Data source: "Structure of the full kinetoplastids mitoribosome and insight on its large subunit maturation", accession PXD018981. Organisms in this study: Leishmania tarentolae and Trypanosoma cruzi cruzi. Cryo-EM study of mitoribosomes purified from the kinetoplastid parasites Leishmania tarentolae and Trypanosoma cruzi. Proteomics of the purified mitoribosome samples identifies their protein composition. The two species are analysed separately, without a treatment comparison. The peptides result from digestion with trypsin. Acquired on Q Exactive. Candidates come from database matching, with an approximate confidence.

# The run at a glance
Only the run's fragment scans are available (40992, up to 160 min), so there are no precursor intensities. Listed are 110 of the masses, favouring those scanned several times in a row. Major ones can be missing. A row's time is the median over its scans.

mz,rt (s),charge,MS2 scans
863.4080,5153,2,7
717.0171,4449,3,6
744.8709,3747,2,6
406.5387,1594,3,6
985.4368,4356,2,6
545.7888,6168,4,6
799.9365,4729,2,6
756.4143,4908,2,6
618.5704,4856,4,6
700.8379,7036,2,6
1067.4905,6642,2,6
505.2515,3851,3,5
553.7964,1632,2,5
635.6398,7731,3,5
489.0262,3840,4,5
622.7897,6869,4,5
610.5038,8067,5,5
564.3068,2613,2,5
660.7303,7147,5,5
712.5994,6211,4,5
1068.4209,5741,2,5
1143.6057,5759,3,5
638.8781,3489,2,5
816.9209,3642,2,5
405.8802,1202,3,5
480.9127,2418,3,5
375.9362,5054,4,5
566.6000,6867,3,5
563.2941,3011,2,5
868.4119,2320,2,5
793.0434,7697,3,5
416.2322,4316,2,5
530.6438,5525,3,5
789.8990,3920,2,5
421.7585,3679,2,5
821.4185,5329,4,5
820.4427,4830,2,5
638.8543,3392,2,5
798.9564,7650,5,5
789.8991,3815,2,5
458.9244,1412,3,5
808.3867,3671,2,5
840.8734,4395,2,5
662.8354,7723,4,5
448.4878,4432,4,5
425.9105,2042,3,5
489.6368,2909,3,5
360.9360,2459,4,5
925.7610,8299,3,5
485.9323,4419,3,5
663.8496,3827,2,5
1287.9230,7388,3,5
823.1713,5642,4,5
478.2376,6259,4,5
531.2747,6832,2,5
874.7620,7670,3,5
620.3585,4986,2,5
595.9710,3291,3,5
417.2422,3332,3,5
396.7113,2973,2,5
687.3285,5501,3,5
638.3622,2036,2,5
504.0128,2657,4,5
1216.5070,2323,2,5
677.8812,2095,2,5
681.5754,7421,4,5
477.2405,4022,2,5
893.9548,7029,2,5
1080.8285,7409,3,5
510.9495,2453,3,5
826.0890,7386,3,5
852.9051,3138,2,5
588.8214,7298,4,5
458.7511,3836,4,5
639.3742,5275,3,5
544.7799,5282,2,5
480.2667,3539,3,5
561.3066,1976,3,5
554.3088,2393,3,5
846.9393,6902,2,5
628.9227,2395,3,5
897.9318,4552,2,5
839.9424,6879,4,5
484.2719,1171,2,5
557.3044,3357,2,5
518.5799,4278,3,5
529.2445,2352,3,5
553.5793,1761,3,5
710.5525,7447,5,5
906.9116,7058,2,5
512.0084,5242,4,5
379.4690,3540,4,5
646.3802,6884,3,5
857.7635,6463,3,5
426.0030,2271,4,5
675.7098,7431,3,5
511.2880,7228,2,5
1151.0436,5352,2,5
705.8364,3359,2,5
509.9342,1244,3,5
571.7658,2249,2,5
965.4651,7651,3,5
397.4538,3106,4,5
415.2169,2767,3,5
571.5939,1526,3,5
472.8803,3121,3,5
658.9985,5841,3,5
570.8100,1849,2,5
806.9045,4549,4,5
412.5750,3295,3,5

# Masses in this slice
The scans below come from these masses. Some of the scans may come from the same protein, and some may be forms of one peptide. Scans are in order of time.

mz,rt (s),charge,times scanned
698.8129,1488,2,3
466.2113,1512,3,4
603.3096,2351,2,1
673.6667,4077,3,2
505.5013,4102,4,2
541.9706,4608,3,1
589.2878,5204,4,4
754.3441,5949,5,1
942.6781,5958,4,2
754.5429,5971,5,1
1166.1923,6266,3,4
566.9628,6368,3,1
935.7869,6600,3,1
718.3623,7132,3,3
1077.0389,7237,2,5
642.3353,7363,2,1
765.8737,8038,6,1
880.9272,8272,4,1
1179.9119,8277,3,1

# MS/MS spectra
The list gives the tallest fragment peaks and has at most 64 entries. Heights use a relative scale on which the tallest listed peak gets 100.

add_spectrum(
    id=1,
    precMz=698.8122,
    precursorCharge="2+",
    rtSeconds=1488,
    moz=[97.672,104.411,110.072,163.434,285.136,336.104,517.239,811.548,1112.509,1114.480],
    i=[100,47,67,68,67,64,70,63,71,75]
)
Assignment: FHPSHQAAC(cam)DAR
Assignment confidence: tentative
Alternative assignments: none in contention
From: Unspecified product (LtaPh_3669500, A0A640KX31), if the peptide is right
Ions assigned: 1112.509 y10+; 285.136 b2+; 110.072 immonium H

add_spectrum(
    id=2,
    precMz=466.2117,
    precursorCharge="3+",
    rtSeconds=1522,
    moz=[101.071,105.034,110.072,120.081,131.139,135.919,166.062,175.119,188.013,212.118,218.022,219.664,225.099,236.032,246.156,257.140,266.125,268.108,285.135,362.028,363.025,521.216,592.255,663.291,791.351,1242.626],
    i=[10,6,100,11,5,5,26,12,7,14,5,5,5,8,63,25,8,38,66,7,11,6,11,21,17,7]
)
Assignment: FHPSHQAAC(cam)DAR
Assignment confidence: confident
Alternative assignments: none in contention
From: Unspecified product (LtaPh_3669500, A0A640KX31)
Ions assigned: 175.119 y1+; 246.156 y2+; 521.216 y4+; 592.255 y5+; 663.291 y6+; 791.351 y7+; 285.135 b2+; 257.140 a2+; 225.099 int. SH; 266.125 int. HQ; 101.071 immonium Q; 110.072 immonium H; 120.081 immonium F

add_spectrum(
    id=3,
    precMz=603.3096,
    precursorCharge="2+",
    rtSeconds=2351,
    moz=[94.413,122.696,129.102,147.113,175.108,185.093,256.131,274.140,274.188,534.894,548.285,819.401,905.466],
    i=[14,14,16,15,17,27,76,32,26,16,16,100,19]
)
Assignment: TTALPSSGSAASR
Assignment confidence: fairly confident
Alternative assignments: none in contention
From: Uncharacterized protein (LtaPh_0303100, A0A640K7A1)
Ions assigned: 548.285 y6+; 819.401 y9+; 274.140 b3+; 185.093 b2-H2O+; 256.131 b3-H2O+; 175.108 a2+

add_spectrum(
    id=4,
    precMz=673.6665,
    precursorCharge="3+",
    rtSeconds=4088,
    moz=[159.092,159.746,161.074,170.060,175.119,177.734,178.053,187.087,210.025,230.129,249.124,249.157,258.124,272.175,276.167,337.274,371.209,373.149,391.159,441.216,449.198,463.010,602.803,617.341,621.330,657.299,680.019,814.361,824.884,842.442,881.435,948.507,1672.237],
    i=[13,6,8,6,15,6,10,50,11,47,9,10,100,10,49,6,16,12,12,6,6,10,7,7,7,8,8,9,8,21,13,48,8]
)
Assignment: AWLYEDGVHPHAEKNPR
Assignment confidence: fairly confident
Alternative assignments: none in contention
From: 50s ribosomal protein L13-like protein (LtaPh_3436000, A0A640KTI1)
Ions assigned: 175.119 y1+; 272.175 y2+; 948.507 y8+; 621.330 y11++; 824.884 y14++; 881.435 y15++; 258.124 b2+; 371.209 b3+; 230.129 a2+; 159.092 immonium W

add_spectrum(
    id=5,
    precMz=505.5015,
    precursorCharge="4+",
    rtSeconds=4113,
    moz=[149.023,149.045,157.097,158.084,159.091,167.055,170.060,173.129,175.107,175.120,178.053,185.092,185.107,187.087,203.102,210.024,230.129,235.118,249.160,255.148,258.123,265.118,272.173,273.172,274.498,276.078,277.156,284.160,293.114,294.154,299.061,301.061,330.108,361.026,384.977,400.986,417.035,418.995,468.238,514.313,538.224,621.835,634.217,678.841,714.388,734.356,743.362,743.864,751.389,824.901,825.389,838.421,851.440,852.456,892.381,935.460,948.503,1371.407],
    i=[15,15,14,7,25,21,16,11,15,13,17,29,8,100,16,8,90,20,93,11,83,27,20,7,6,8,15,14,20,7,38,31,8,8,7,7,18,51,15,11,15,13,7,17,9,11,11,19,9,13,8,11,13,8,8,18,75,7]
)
Same neutral mass as scan 4, in a different charge state and at about the same time. The peaks in common include that scan's b2+, y1+, y2+, y8+ and y14++.
Assignment: AWLYEDGVHPHAEKNPR
Assignment confidence: fairly confident
Alternative assignments: none in contention
From: 50s ribosomal protein L13-like protein (LtaPh_3436000, A0A640KTI1)
Ions assigned: 175.120 y1+; 272.173 y2+; 514.313 y4+; 714.388 y6+; 851.440 y7+; 948.503 y8+; 678.841 y12++; 743.362 y13++; 824.901 y14++; 258.123 b2+; 255.148 y2-NH3+; 734.356 y13-H2O++; 230.129 a2+; 294.154 int. GVH; 159.091 immonium W; 743.864 y13++ isotope

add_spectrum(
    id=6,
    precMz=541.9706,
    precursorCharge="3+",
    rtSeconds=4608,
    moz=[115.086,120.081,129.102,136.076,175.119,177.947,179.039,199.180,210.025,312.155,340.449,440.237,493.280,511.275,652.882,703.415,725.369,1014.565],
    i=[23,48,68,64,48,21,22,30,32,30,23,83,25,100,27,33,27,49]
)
Assignment: LLEHPLPVDVAGAHR
Assignment confidence: confident
Alternative assignments: none in contention
From: Uncharacterized protein (LtaPh_0303100, A0A640K7A1)
Ions assigned: 175.119 y1+; 440.237 y4+; 511.275 y5+; 725.369 y7+; 493.280 b4+; 703.415 b6+; 1014.565 b9+; 199.180 a2+; 312.155 int. PVD

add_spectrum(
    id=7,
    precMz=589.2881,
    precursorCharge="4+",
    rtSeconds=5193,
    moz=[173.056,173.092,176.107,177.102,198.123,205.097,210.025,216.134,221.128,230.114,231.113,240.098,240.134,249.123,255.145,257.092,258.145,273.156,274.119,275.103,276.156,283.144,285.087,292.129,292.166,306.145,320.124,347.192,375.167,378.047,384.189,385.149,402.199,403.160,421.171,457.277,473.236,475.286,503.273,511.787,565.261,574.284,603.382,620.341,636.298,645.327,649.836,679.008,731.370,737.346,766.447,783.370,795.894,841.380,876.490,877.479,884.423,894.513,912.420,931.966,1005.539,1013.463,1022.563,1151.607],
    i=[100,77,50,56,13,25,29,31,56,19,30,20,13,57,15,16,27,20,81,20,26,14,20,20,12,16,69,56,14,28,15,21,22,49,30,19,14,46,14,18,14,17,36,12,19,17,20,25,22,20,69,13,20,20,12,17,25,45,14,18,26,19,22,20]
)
Assignment: none found

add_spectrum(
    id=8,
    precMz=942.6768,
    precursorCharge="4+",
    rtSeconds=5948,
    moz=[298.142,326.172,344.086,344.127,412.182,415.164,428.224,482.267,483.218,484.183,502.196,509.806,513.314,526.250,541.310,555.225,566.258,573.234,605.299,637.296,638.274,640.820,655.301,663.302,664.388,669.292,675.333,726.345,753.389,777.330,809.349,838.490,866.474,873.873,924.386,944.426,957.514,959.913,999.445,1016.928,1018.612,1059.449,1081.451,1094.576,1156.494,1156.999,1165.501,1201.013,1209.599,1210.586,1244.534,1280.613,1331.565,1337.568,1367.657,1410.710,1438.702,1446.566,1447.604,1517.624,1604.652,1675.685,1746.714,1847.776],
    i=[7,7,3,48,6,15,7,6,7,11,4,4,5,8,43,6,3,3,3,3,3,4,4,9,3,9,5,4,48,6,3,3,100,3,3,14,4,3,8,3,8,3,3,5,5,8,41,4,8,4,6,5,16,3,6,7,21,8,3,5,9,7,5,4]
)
Assignment: DRGVLPDLPMDASAPAENATAASADGGGTDGSHHYESK
Assignment confidence: confident
Alternative assignments: none in contention
From: Uncharacterized protein (LtaPh_2624200, A0A640KK23)
Ions assigned: 526.250 y4+; 663.302 y5+; 944.426 y8+; 1059.449 y9+; 1331.565 y13+; 1446.566 y14+; 1517.624 y15+; 1604.652 y16+; 1675.685 y17+; 1746.714 y18+; 873.873 y18++; 1847.776 y19+; 924.386 y19++; 959.913 y20++; 1016.928 y21++; 1081.451 y22++; 1165.501 y24++; 777.330 y24+++; 1201.013 y25++; 1244.534 y26++; 1337.568 y28++; 428.224 b4+; 541.310 b5+; 753.389 b7+; 866.474 b8+; 482.267 b9++; 1094.576 b10+; 1209.599 b11+; 605.299 b11++; 1280.613 b12+; 640.820 b12++; 1367.657 b13+; 1438.702 b14+; 1156.494 y24-H2O++; 1156.999 y24-NH3++; 675.333 b13-H2O++; 513.314 a5+; 1410.710 a14+; 298.142 int. PAE; 326.172 int. LPD; 344.127 int. PMD; 412.182 int. PAEN; 415.164 int. PMDA; 483.218 int. PAENA; 502.196 int. PMDAS; 573.234 int. PMDASA; 669.292 int. PDLPMD

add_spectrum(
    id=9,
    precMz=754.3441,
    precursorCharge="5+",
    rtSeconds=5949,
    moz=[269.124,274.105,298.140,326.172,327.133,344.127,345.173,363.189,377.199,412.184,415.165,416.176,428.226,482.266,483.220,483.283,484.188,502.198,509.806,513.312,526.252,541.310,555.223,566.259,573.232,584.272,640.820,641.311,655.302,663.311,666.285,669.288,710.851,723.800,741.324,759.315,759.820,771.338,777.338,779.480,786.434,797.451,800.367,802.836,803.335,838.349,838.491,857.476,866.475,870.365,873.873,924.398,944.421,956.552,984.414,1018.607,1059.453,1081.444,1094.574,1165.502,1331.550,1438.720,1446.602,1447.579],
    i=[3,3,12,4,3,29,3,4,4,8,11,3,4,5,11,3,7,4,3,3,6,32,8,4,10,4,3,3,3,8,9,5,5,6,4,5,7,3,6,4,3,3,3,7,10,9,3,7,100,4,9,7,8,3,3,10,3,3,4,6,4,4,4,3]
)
Same neutral mass as scan 8, in a different charge state and at about the same time. Shared peaks include that scan's y8+, y9+, y13+, y18++, y19++, y22++, y24++ and y24+++.
Assignment: DRGVLPDLPMDASAPAENATAASADGGGTDGSHHYESK
Assignment confidence: confident
Alternative assignments: none in contention
From: Uncharacterized protein (LtaPh_2624200, A0A640KK23)
Ions assigned: 363.189 y3+; 526.252 y4+; 663.311 y5+; 800.367 y6+; 944.421 y8+; 1059.453 y9+; 1331.550 y13+; 666.285 y13++; 1446.602 y14+; 723.800 y14++; 759.315 y15++; 802.836 y16++; 838.349 y17++; 873.873 y18++; 924.398 y19++; 1081.444 y22++; 1165.502 y24++; 777.338 y24+++; 428.226 b4+; 541.310 b5+; 377.199 b7++; 866.475 b8+; 482.266 b9++; 1094.574 b10+; 640.820 b12++; 1438.720 b14+; 345.173 y3-H2O+; 870.365 y7-NH3+; 710.851 b14-H2O++; 513.312 a5+; 274.105 int. DAS; 298.140 int. PAE; 326.172 int. LPD; 344.127 int. PMD; 412.184 int. PAEN; 415.165 int. PMDA; 416.176 int. ENAT; 483.220 int. PAENA; 502.198 int. PMDAS; 573.232 int. PMDASA; 584.272 int. PAENAT; 669.288 int. PDLPMD; 759.820 y15++ isotope; 803.335 y16++ isotope

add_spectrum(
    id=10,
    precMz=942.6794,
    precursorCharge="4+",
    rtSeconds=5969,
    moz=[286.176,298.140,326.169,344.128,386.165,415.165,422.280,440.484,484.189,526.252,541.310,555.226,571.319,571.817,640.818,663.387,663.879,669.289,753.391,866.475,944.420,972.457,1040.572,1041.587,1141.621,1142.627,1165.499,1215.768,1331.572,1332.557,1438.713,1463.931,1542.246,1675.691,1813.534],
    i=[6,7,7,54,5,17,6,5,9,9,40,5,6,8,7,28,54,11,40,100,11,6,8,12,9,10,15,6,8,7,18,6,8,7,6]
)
The same neutral mass as scan 9, in a different charge state and at about the same time. Recurring here: that scan's b5+, b8+, b12++, b14+, y4+, y8+, y13+ and y24++.
Assignment: DRGVLPDLPMDASAPAENATAASADGGGTDGSHHYESK
Assignment confidence: tentative
Alternative assignments: none in contention
From: Uncharacterized protein (LtaPh_2624200, A0A640KK23), if the peptide is right
Ions assigned: 526.252 y4+; 944.420 y8+; 1331.572 y13+; 1675.691 y17+; 1165.499 y24++; 541.310 b5+; 753.391 b7+; 866.475 b8+; 640.818 b12++; 1438.713 b14+; 298.140 int. PAE; 344.128 int. PMD; 386.165 int. AENA; 415.165 int. PMDA; 669.289 int. PDLPMD

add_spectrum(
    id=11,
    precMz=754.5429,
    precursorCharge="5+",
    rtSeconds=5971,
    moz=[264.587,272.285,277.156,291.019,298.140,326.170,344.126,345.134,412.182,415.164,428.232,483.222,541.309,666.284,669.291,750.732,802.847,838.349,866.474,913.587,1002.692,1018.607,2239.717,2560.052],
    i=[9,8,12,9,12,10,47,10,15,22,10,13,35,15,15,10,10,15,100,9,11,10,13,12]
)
Assignment: DRGVLPDLPMDASAPAENATAASADGGGTDGSHHYESK picked at isotope +1
Assignment confidence: tentative
Alternative assignments: none in contention
From: Uncharacterized protein (LtaPh_2624200, A0A640KK23), if the peptide is right
Ions assigned: 666.284 y13++; 838.349 y17++; 428.232 b4+; 541.309 b5+; 866.474 b8+; 750.732 parent-H2O^5; 298.140 int. PAE; 326.170 int. LPD; 344.126 int. PMD; 412.182 int. PAEN; 415.164 int. PMDA; 483.222 int. PAENA; 669.291 int. PDLPMD

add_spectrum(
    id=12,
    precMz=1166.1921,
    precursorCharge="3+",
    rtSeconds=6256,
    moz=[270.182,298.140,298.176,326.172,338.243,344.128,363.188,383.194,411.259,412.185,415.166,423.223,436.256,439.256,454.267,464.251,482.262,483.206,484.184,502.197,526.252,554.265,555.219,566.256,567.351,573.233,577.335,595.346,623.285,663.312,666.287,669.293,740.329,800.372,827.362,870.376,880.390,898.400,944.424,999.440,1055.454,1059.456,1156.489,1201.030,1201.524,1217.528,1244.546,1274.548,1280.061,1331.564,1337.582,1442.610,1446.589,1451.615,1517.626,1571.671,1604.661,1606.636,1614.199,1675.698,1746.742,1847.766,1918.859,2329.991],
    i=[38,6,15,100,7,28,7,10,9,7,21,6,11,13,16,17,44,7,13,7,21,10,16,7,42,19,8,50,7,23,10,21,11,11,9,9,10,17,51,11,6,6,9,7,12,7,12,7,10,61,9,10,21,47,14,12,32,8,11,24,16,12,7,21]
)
Against scan 8, the neutral mass is about 271.12 Da lighter. Shared peaks include scan 8's y15+, y16+, y17+, y18+, y19+, y25++, y26++ and y28++. Shifted by that mass: scan 8's b5+ to 270.182 (b3+ here), b7+ to 482.262 (b5+ here), b8+ to 595.346 (b6+ here).
Assignment: GVLPDLPMDASAPAENATAASADGGGTDGSHHYESK
Assignment confidence: confident
Alternative assignments: none in contention
From: Uncharacterized protein (LtaPh_2624200, A0A640KK23)
Ions assigned: 363.188 y3+; 526.252 y4+; 663.312 y5+; 800.372 y6+; 944.424 y8+; 1059.456 y9+; 1217.528 y11+; 1274.548 y12+; 1331.564 y13+; 666.287 y13++; 1446.589 y14+; 1517.626 y15+; 1604.661 y16+; 1675.698 y17+; 1746.742 y18+; 1847.766 y19+; 2329.991 y24+; 1201.030 y25++; 1244.546 y26++; 1280.061 y27++; 1337.582 y28++; 1451.615 y30++; 1614.199 y33++; 270.182 b3+; 482.262 b5+; 595.346 b6+; 870.376 y7-NH3+; 1156.489 y24-H2O++; 1442.610 y30-H2O++; 464.251 b5-H2O+; 577.335 b6-H2O+; 454.267 a5+; 567.351 a6+; 298.140 int. PAE; 326.172 int. LPD; 344.128 int. PMD; 412.185 int. PAEN; 415.166 int. PMDA; 423.223 int. PDLP; 439.256 int. LPDL; 502.197 int. PMDAS; 554.265 int. PDLPM; 573.233 int. PMDASA; 669.293 int. PDLPMD; 1201.524 y25++ isotope

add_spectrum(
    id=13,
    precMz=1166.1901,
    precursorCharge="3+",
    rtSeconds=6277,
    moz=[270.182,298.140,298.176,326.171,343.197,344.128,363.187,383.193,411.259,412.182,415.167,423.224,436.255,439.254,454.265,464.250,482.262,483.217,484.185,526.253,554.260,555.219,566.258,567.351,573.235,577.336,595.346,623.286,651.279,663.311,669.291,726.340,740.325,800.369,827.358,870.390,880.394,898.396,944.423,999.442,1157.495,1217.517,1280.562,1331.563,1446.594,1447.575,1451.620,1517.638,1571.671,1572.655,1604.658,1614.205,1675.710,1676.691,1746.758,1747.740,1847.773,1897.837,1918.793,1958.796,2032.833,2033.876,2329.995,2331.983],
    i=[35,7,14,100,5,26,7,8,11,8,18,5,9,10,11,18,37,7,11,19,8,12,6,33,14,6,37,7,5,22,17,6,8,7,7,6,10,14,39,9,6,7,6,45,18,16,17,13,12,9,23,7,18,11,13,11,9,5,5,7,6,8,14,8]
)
The same precursor as scan 12 and at about the same time. Shared peaks include scan 12's y15+, y16+, y17+, y18+, y19+, y24+, y30++ and y33++.
Assignment: GVLPDLPMDASAPAENATAASADGGGTDGSHHYESK
Assignment confidence: confident
Alternative assignments: none in contention
From: Uncharacterized protein (LtaPh_2624200, A0A640KK23)
Ions assigned: 363.187 y3+; 526.253 y4+; 663.311 y5+; 800.369 y6+; 944.423 y8+; 1217.517 y11+; 1331.563 y13+; 1446.594 y14+; 1517.638 y15+; 1604.658 y16+; 1675.710 y17+; 1746.758 y18+; 1847.773 y19+; 1918.793 y20+; 2032.833 y21+; 2329.995 y24+; 1451.620 y30++; 1614.205 y33++; 270.182 b3+; 482.262 b5+; 595.346 b6+; 464.250 b5-H2O+; 577.336 b6-H2O+; 454.265 a5+; 567.351 a6+; 298.140 int. PAE; 326.171 int. LPD; 344.128 int. PMD; 412.182 int. PAEN; 415.167 int. PMDA; 423.224 int. PDLP; 439.254 int. LPDL; 483.217 int. PAENA; 573.235 int. PMDASA; 669.291 int. PDLPMD

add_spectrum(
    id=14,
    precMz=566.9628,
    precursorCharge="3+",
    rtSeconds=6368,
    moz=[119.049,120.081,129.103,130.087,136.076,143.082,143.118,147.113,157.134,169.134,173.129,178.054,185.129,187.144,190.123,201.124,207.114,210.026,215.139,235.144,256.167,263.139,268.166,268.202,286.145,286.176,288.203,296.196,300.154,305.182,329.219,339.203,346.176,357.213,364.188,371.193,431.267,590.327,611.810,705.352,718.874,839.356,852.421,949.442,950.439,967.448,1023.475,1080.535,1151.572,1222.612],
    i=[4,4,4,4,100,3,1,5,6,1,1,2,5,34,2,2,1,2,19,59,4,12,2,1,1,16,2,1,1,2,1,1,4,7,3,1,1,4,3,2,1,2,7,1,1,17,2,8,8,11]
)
Assignment: YVTLAAIDFDREGTK
Assignment confidence: confident
Alternative assignments: none in contention
From: Uncharacterized protein (LtaPh_2624200, A0A640KK23)
Ions assigned: 147.113 y1+; 305.182 y3+; 590.327 y5+; 705.352 y6+; 852.421 y7+; 967.448 y8+; 1080.535 y9+; 1151.572 y10+; 1222.612 y11+; 611.810 y11++; 718.874 y13++; 263.139 b2+; 364.188 b3+; 129.103 y1-H2O+; 130.087 y1-NH3+; 949.442 y8-H2O+; 346.176 b3-H2O+; 235.144 a2+; 143.082 int. AA; 157.134 int. LA-CO; 173.129 int. VT-CO; 185.129 int. LA; 187.144 int. TL-CO; 201.124 int. VT; 215.139 int. TL; 256.167 int. LAA; 268.166 int. TLA-H2O; 286.176 int. TLA; 300.154 int. AID; 357.213 int. TLAA; 371.193 int. AAID; 120.081 immonium F; 136.076 immonium Y

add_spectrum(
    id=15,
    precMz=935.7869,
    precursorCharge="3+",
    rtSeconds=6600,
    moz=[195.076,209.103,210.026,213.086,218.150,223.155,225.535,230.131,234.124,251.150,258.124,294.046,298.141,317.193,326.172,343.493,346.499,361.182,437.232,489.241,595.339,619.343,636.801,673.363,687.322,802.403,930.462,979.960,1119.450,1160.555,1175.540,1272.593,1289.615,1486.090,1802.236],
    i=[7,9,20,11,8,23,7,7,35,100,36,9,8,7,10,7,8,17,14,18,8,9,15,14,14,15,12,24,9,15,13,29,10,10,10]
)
Assignment: no confident match

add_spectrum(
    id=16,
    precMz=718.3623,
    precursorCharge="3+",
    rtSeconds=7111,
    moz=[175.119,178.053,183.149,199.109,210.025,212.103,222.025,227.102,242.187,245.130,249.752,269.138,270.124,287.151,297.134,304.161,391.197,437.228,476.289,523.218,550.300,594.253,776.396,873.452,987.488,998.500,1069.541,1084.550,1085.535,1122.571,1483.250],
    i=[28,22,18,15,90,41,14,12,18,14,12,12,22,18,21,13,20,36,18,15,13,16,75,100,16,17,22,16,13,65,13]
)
Assignment: LKAYPFYDAPNPPEFVER
Assignment confidence: confident
Alternative assignments: none in contention
From: Uncharacterized protein (LtaPh_2624200, A0A640KK23)
Ions assigned: 175.119 y1+; 304.161 y2+; 550.300 y4+; 776.396 y6+; 873.452 y7+; 437.228 y7++; 987.488 y8+; 1084.550 y9+; 242.187 b2+; 476.289 b4+; 998.500 b8+; 1069.541 b9+; 199.109 int. PE-CO; 212.103 int. PN; 227.102 int. PE; 245.130 int. PF; 523.218 int. PFYD; 594.253 int. PFYDA

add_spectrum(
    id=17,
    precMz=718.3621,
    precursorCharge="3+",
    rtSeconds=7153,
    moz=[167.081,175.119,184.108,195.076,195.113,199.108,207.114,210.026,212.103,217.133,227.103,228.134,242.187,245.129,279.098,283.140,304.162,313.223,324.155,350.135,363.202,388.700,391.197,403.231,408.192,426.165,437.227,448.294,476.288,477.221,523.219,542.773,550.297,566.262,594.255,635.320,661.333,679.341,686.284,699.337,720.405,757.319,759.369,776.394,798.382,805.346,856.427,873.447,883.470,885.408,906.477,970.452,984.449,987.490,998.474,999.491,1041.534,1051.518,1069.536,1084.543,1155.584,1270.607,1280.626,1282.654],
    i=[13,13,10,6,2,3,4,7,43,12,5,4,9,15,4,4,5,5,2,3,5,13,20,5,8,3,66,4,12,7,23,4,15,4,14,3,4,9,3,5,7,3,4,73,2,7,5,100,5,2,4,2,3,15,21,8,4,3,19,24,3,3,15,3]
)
The same precursor as scan 16. The peaks in common include that scan's y1+, y2+, y4+, y6+, y7+, y7++, y8+ and y9+.
Assignment: LKAYPFYDAPNPPEFVER
Assignment confidence: confident
Alternative assignments: none in contention
From: Uncharacterized protein (LtaPh_2624200, A0A640KK23)
Ions assigned: 175.119 y1+; 304.162 y2+; 403.231 y3+; 550.297 y4+; 679.341 y5+; 776.394 y6+; 388.700 y6++; 873.447 y7+; 437.227 y7++; 987.490 y8+; 1084.543 y9+; 542.773 y9++; 1155.584 y10+; 1270.607 y11+; 242.187 b2+; 313.223 b3+; 476.288 b4+; 720.405 b6+; 883.470 b7+; 1069.536 b9+; 1280.626 b11+; 661.333 y5-H2O+; 759.369 y6-NH3+; 856.427 y7-NH3+; 1051.518 b9-H2O+; 448.294 a4+; 1041.534 a9+; 184.108 int. PN-CO; 195.113 int. PP; 199.108 int. PE-CO; 212.103 int. PN; 217.133 int. PF-CO; 227.103 int. PE; 245.129 int. PF; 279.098 int. YD; 283.140 int. APN; 324.155 int. PPE; 350.135 int. YDA; 363.202 int. KAY; 408.192 int. YPF; 426.165 int. FYD; 523.219 int. PFYD; 594.255 int. PFYDA; 699.337 int. PPEFVE

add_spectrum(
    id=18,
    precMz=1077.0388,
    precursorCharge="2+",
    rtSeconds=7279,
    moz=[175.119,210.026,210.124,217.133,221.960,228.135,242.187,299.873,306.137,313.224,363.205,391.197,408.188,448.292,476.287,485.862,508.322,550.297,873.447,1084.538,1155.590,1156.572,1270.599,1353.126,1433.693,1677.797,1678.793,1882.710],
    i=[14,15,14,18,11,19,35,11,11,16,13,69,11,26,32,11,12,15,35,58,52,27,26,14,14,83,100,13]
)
Same neutral mass as scan 17, in a different charge state, but 2 min later. The peaks in common include that scan's b3+, b4+, y1+, y4+, y7+, y9+, y10+ and y11+.
Assignment: LKAYPFYDAPNPPEFVER
Assignment confidence: confident
Alternative assignments: none in contention
From: Uncharacterized protein (LtaPh_2624200, A0A640KK23)
Ions assigned: 175.119 y1+; 550.297 y4+; 873.447 y7+; 1084.538 y9+; 1155.590 y10+; 1270.599 y11+; 1677.797 y14+; 242.187 b2+; 313.224 b3+; 476.287 b4+; 448.292 a4+; 363.205 int. KAY; 1678.793 y14+ isotope

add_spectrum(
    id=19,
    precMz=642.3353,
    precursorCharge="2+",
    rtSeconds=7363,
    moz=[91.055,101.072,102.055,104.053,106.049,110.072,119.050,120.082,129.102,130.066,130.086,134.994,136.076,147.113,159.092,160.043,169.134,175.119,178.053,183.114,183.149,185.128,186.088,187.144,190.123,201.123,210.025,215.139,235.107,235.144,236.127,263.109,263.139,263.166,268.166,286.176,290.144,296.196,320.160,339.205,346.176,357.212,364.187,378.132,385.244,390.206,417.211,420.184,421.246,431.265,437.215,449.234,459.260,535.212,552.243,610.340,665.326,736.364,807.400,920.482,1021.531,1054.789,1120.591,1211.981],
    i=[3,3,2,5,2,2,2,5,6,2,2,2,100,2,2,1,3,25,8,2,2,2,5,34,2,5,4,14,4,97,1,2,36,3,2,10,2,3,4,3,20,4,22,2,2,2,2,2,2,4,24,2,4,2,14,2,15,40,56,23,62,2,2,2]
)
Relative to scan 14, the neutral mass is about 415.21 Da lighter. The peaks in common include scan 14's b2+ and b3+. Moved by the same mass: that scan's y5+ to 175.119 (y1+ here), y6+ to 290.144 (y2+ here), y7+ to 437.215 (y3+ here), y8+ to 552.243 (y4+ here), y9+ to 665.326 (y5+ here).
Assignment: YVTLAAIDFDR
Assignment confidence: confident
Alternative assignments: none in contention
From: Uncharacterized protein (LtaPh_2624200, A0A640KK23)
Ions assigned: 175.119 y1+; 290.144 y2+; 437.215 y3+; 552.243 y4+; 665.326 y5+; 736.364 y6+; 807.400 y7+; 920.482 y8+; 1021.531 y9+; 1120.591 y10+; 263.139 b2+; 364.187 b3+; 420.184 y3-NH3+; 535.212 y4-NH3+; 346.176 b3-H2O+; 459.260 b4-H2O+; 235.144 a2+; 183.114 int. VT-H2O; 185.128 int. LA; 187.144 int. TL-CO; 201.123 int. VT; 215.139 int. TL; 268.166 int. TLA-H2O; 286.176 int. TLA; 357.212 int. TLAA; 378.132 int. DFD; 385.244 int. VTLA; 120.082 immonium F; 136.076 immonium Y

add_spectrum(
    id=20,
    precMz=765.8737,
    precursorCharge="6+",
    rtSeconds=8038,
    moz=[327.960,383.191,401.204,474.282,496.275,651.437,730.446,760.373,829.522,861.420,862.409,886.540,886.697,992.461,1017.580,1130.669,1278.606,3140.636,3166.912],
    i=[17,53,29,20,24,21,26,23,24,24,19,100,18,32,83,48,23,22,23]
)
Assignment: not identified

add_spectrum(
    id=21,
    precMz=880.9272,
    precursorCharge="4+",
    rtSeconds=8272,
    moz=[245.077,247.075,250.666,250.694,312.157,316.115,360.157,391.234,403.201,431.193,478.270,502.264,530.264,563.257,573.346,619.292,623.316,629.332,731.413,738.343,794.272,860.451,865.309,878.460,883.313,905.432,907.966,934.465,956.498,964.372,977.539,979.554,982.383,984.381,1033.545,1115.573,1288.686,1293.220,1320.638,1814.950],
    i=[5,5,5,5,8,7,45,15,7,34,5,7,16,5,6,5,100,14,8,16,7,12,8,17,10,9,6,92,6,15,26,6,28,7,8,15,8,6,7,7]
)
Assignment: MDYDEASAVPFDAVVPPPVSIGTEVPVDPSTYR
Assignment confidence: fairly confident
Alternative assignments: none in contention
From: Uncharacterized protein (LtaPh_2624200, A0A640KK23)
Ions assigned: 623.316 y5+; 738.343 y6+; 934.465 y8+; 1320.638 y12+; 247.075 b2+; 883.313 b8+; 982.383 b9+; 794.272 b7-H2O+; 865.309 b8-H2O+; 964.372 b9-H2O+; 245.077 int. DE; 312.157 int. PVD; 316.115 int. DEA; 360.157 int. PFD; 391.234 int. VPPP; 431.193 int. PFDA; 478.270 int. PPPVS; 530.264 int. PFDAV; 629.332 int. PFDAVV

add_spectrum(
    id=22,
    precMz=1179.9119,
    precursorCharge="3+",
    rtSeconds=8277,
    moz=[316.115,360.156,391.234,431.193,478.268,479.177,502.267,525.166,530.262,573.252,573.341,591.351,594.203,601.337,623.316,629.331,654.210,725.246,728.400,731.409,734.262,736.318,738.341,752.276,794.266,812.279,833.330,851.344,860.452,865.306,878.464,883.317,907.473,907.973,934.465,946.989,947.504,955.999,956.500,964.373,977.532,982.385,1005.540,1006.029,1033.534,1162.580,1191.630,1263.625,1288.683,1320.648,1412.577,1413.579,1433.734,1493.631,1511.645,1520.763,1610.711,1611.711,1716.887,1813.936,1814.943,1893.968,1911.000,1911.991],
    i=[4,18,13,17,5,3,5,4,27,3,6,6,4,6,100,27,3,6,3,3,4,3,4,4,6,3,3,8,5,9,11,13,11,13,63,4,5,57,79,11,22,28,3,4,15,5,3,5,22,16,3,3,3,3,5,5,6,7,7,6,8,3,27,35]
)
Assignment: MDYDEASAVP(ox)FDAVVPPPVSIGTEVPVDPSTYR picked at isotope +1
Assignment confidence: leaning
Alternative assignments: MDYDEASAVPFDAVVP(ox)PPVSIGTEVPVDPSTYR picked at isotope +1 (doubtful)
From: Uncharacterized protein (LtaPh_2624200, A0A640KK23)
Ions assigned under the best match: 623.316 y5+; 738.341 y6+; 934.465 y8+; 1033.534 y9+; 1162.580 y10+; 1263.625 y11+; 1320.648 y12+; 1433.734 y13+; 1520.763 y14+; 1716.887 y16+; 1813.936 y17+; 907.473 y17++; 1911.000 y18+; 955.999 y18++; 1005.540 y19++; 525.166 b4+; 654.210 b5+; 725.246 b6+; 812.279 b7+; 883.317 b8+; 982.385 b9+; 1893.968 y18-NH3+; 946.989 y18-H2O++; 794.266 b7-H2O+; 865.306 b8-H2O+; 964.373 b9-H2O+; 316.115 int. DEA; 391.234 int. VPPP; 478.268 int. PPPVS; 479.177 int. YDEA; 591.351 int. PPPVSI; 907.973 y17++ isotope; 956.500 y18++ isotope; 1814.943 y17+ isotope; 1911.991 y18+ isotope

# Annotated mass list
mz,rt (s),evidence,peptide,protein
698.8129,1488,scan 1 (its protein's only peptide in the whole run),FHPSHQAAC(cam)DAR (uncertain),"Unspecified product (A0A640KX31), if the peptide is right (rests on one peptide)"
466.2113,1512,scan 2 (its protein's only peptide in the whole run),FHPSHQAAC(cam)DAR,Unspecified product (A0A640KX31) (rests on one peptide)
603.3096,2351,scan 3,TTALPSSGSAASR,Uncharacterized protein (A0A640K7A1)
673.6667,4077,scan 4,AWLYEDGVHPHAEKNPR,50s ribosomal protein L13-like protein (A0A640KTI1)
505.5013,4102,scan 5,AWLYEDGVHPHAEKNPR,50s ribosomal protein L13-like protein (A0A640KTI1)
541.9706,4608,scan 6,LLEHPLPVDVAGAHR,Uncharacterized protein (A0A640K7A1)
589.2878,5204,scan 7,unknown,-
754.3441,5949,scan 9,DRGVLPDLPMDASAPAENATAASADGGGTDGSHHYESK,Uncharacterized protein (A0A640KK23)
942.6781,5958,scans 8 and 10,DRGVLPDLPMDASAPAENATAASADGGGTDGSHHYESK,Uncharacterized protein (A0A640KK23)
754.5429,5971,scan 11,DRGVLPDLPMDASAPAENATAASADGGGTDGSHHYESK picked at isotope +1 (uncertain),"Uncharacterized protein (A0A640KK23), if the peptide is right"
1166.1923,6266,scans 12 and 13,GVLPDLPMDASAPAENATAASADGGGTDGSHHYESK,Uncharacterized protein (A0A640KK23)
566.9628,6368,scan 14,YVTLAAIDFDREGTK,Uncharacterized protein (A0A640KK23)
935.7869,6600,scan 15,unknown,-
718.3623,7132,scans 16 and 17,LKAYPFYDAPNPPEFVER,Uncharacterized protein (A0A640KK23)
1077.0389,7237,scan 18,LKAYPFYDAPNPPEFVER,Uncharacterized protein (A0A640KK23)
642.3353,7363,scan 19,YVTLAAIDFDR,Uncharacterized protein (A0A640KK23)
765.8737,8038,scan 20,unknown,-
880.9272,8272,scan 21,MDYDEASAVPFDAVVPPPVSIGTEVPVDPSTYR,Uncharacterized protein (A0A640KK23)
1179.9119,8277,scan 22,MDYDEASAVP(ox)FDAVVPPPVSIGTEVPVDPSTYR picked at isotope +1 (site uncertain),Uncharacterized protein (A0A640KK23)

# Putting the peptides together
- Scans 3 and 6: 2 peptides of Uncharacterized protein (LtaPh_0303100, A0A640K7A1). These scans cover residues 396-408 and 546-560 of its 774 residues.
- Scans 8, 9, 12, 13, 14, 16, 17, 18, 19, 21 and 22: 6 peptides of Uncharacterized protein (LtaPh_2624200, A0A640KK23). These scans cover residues 129-143, 173-223 and 227-264 of its 267 residues. Scans 10 and 11 may belong here too.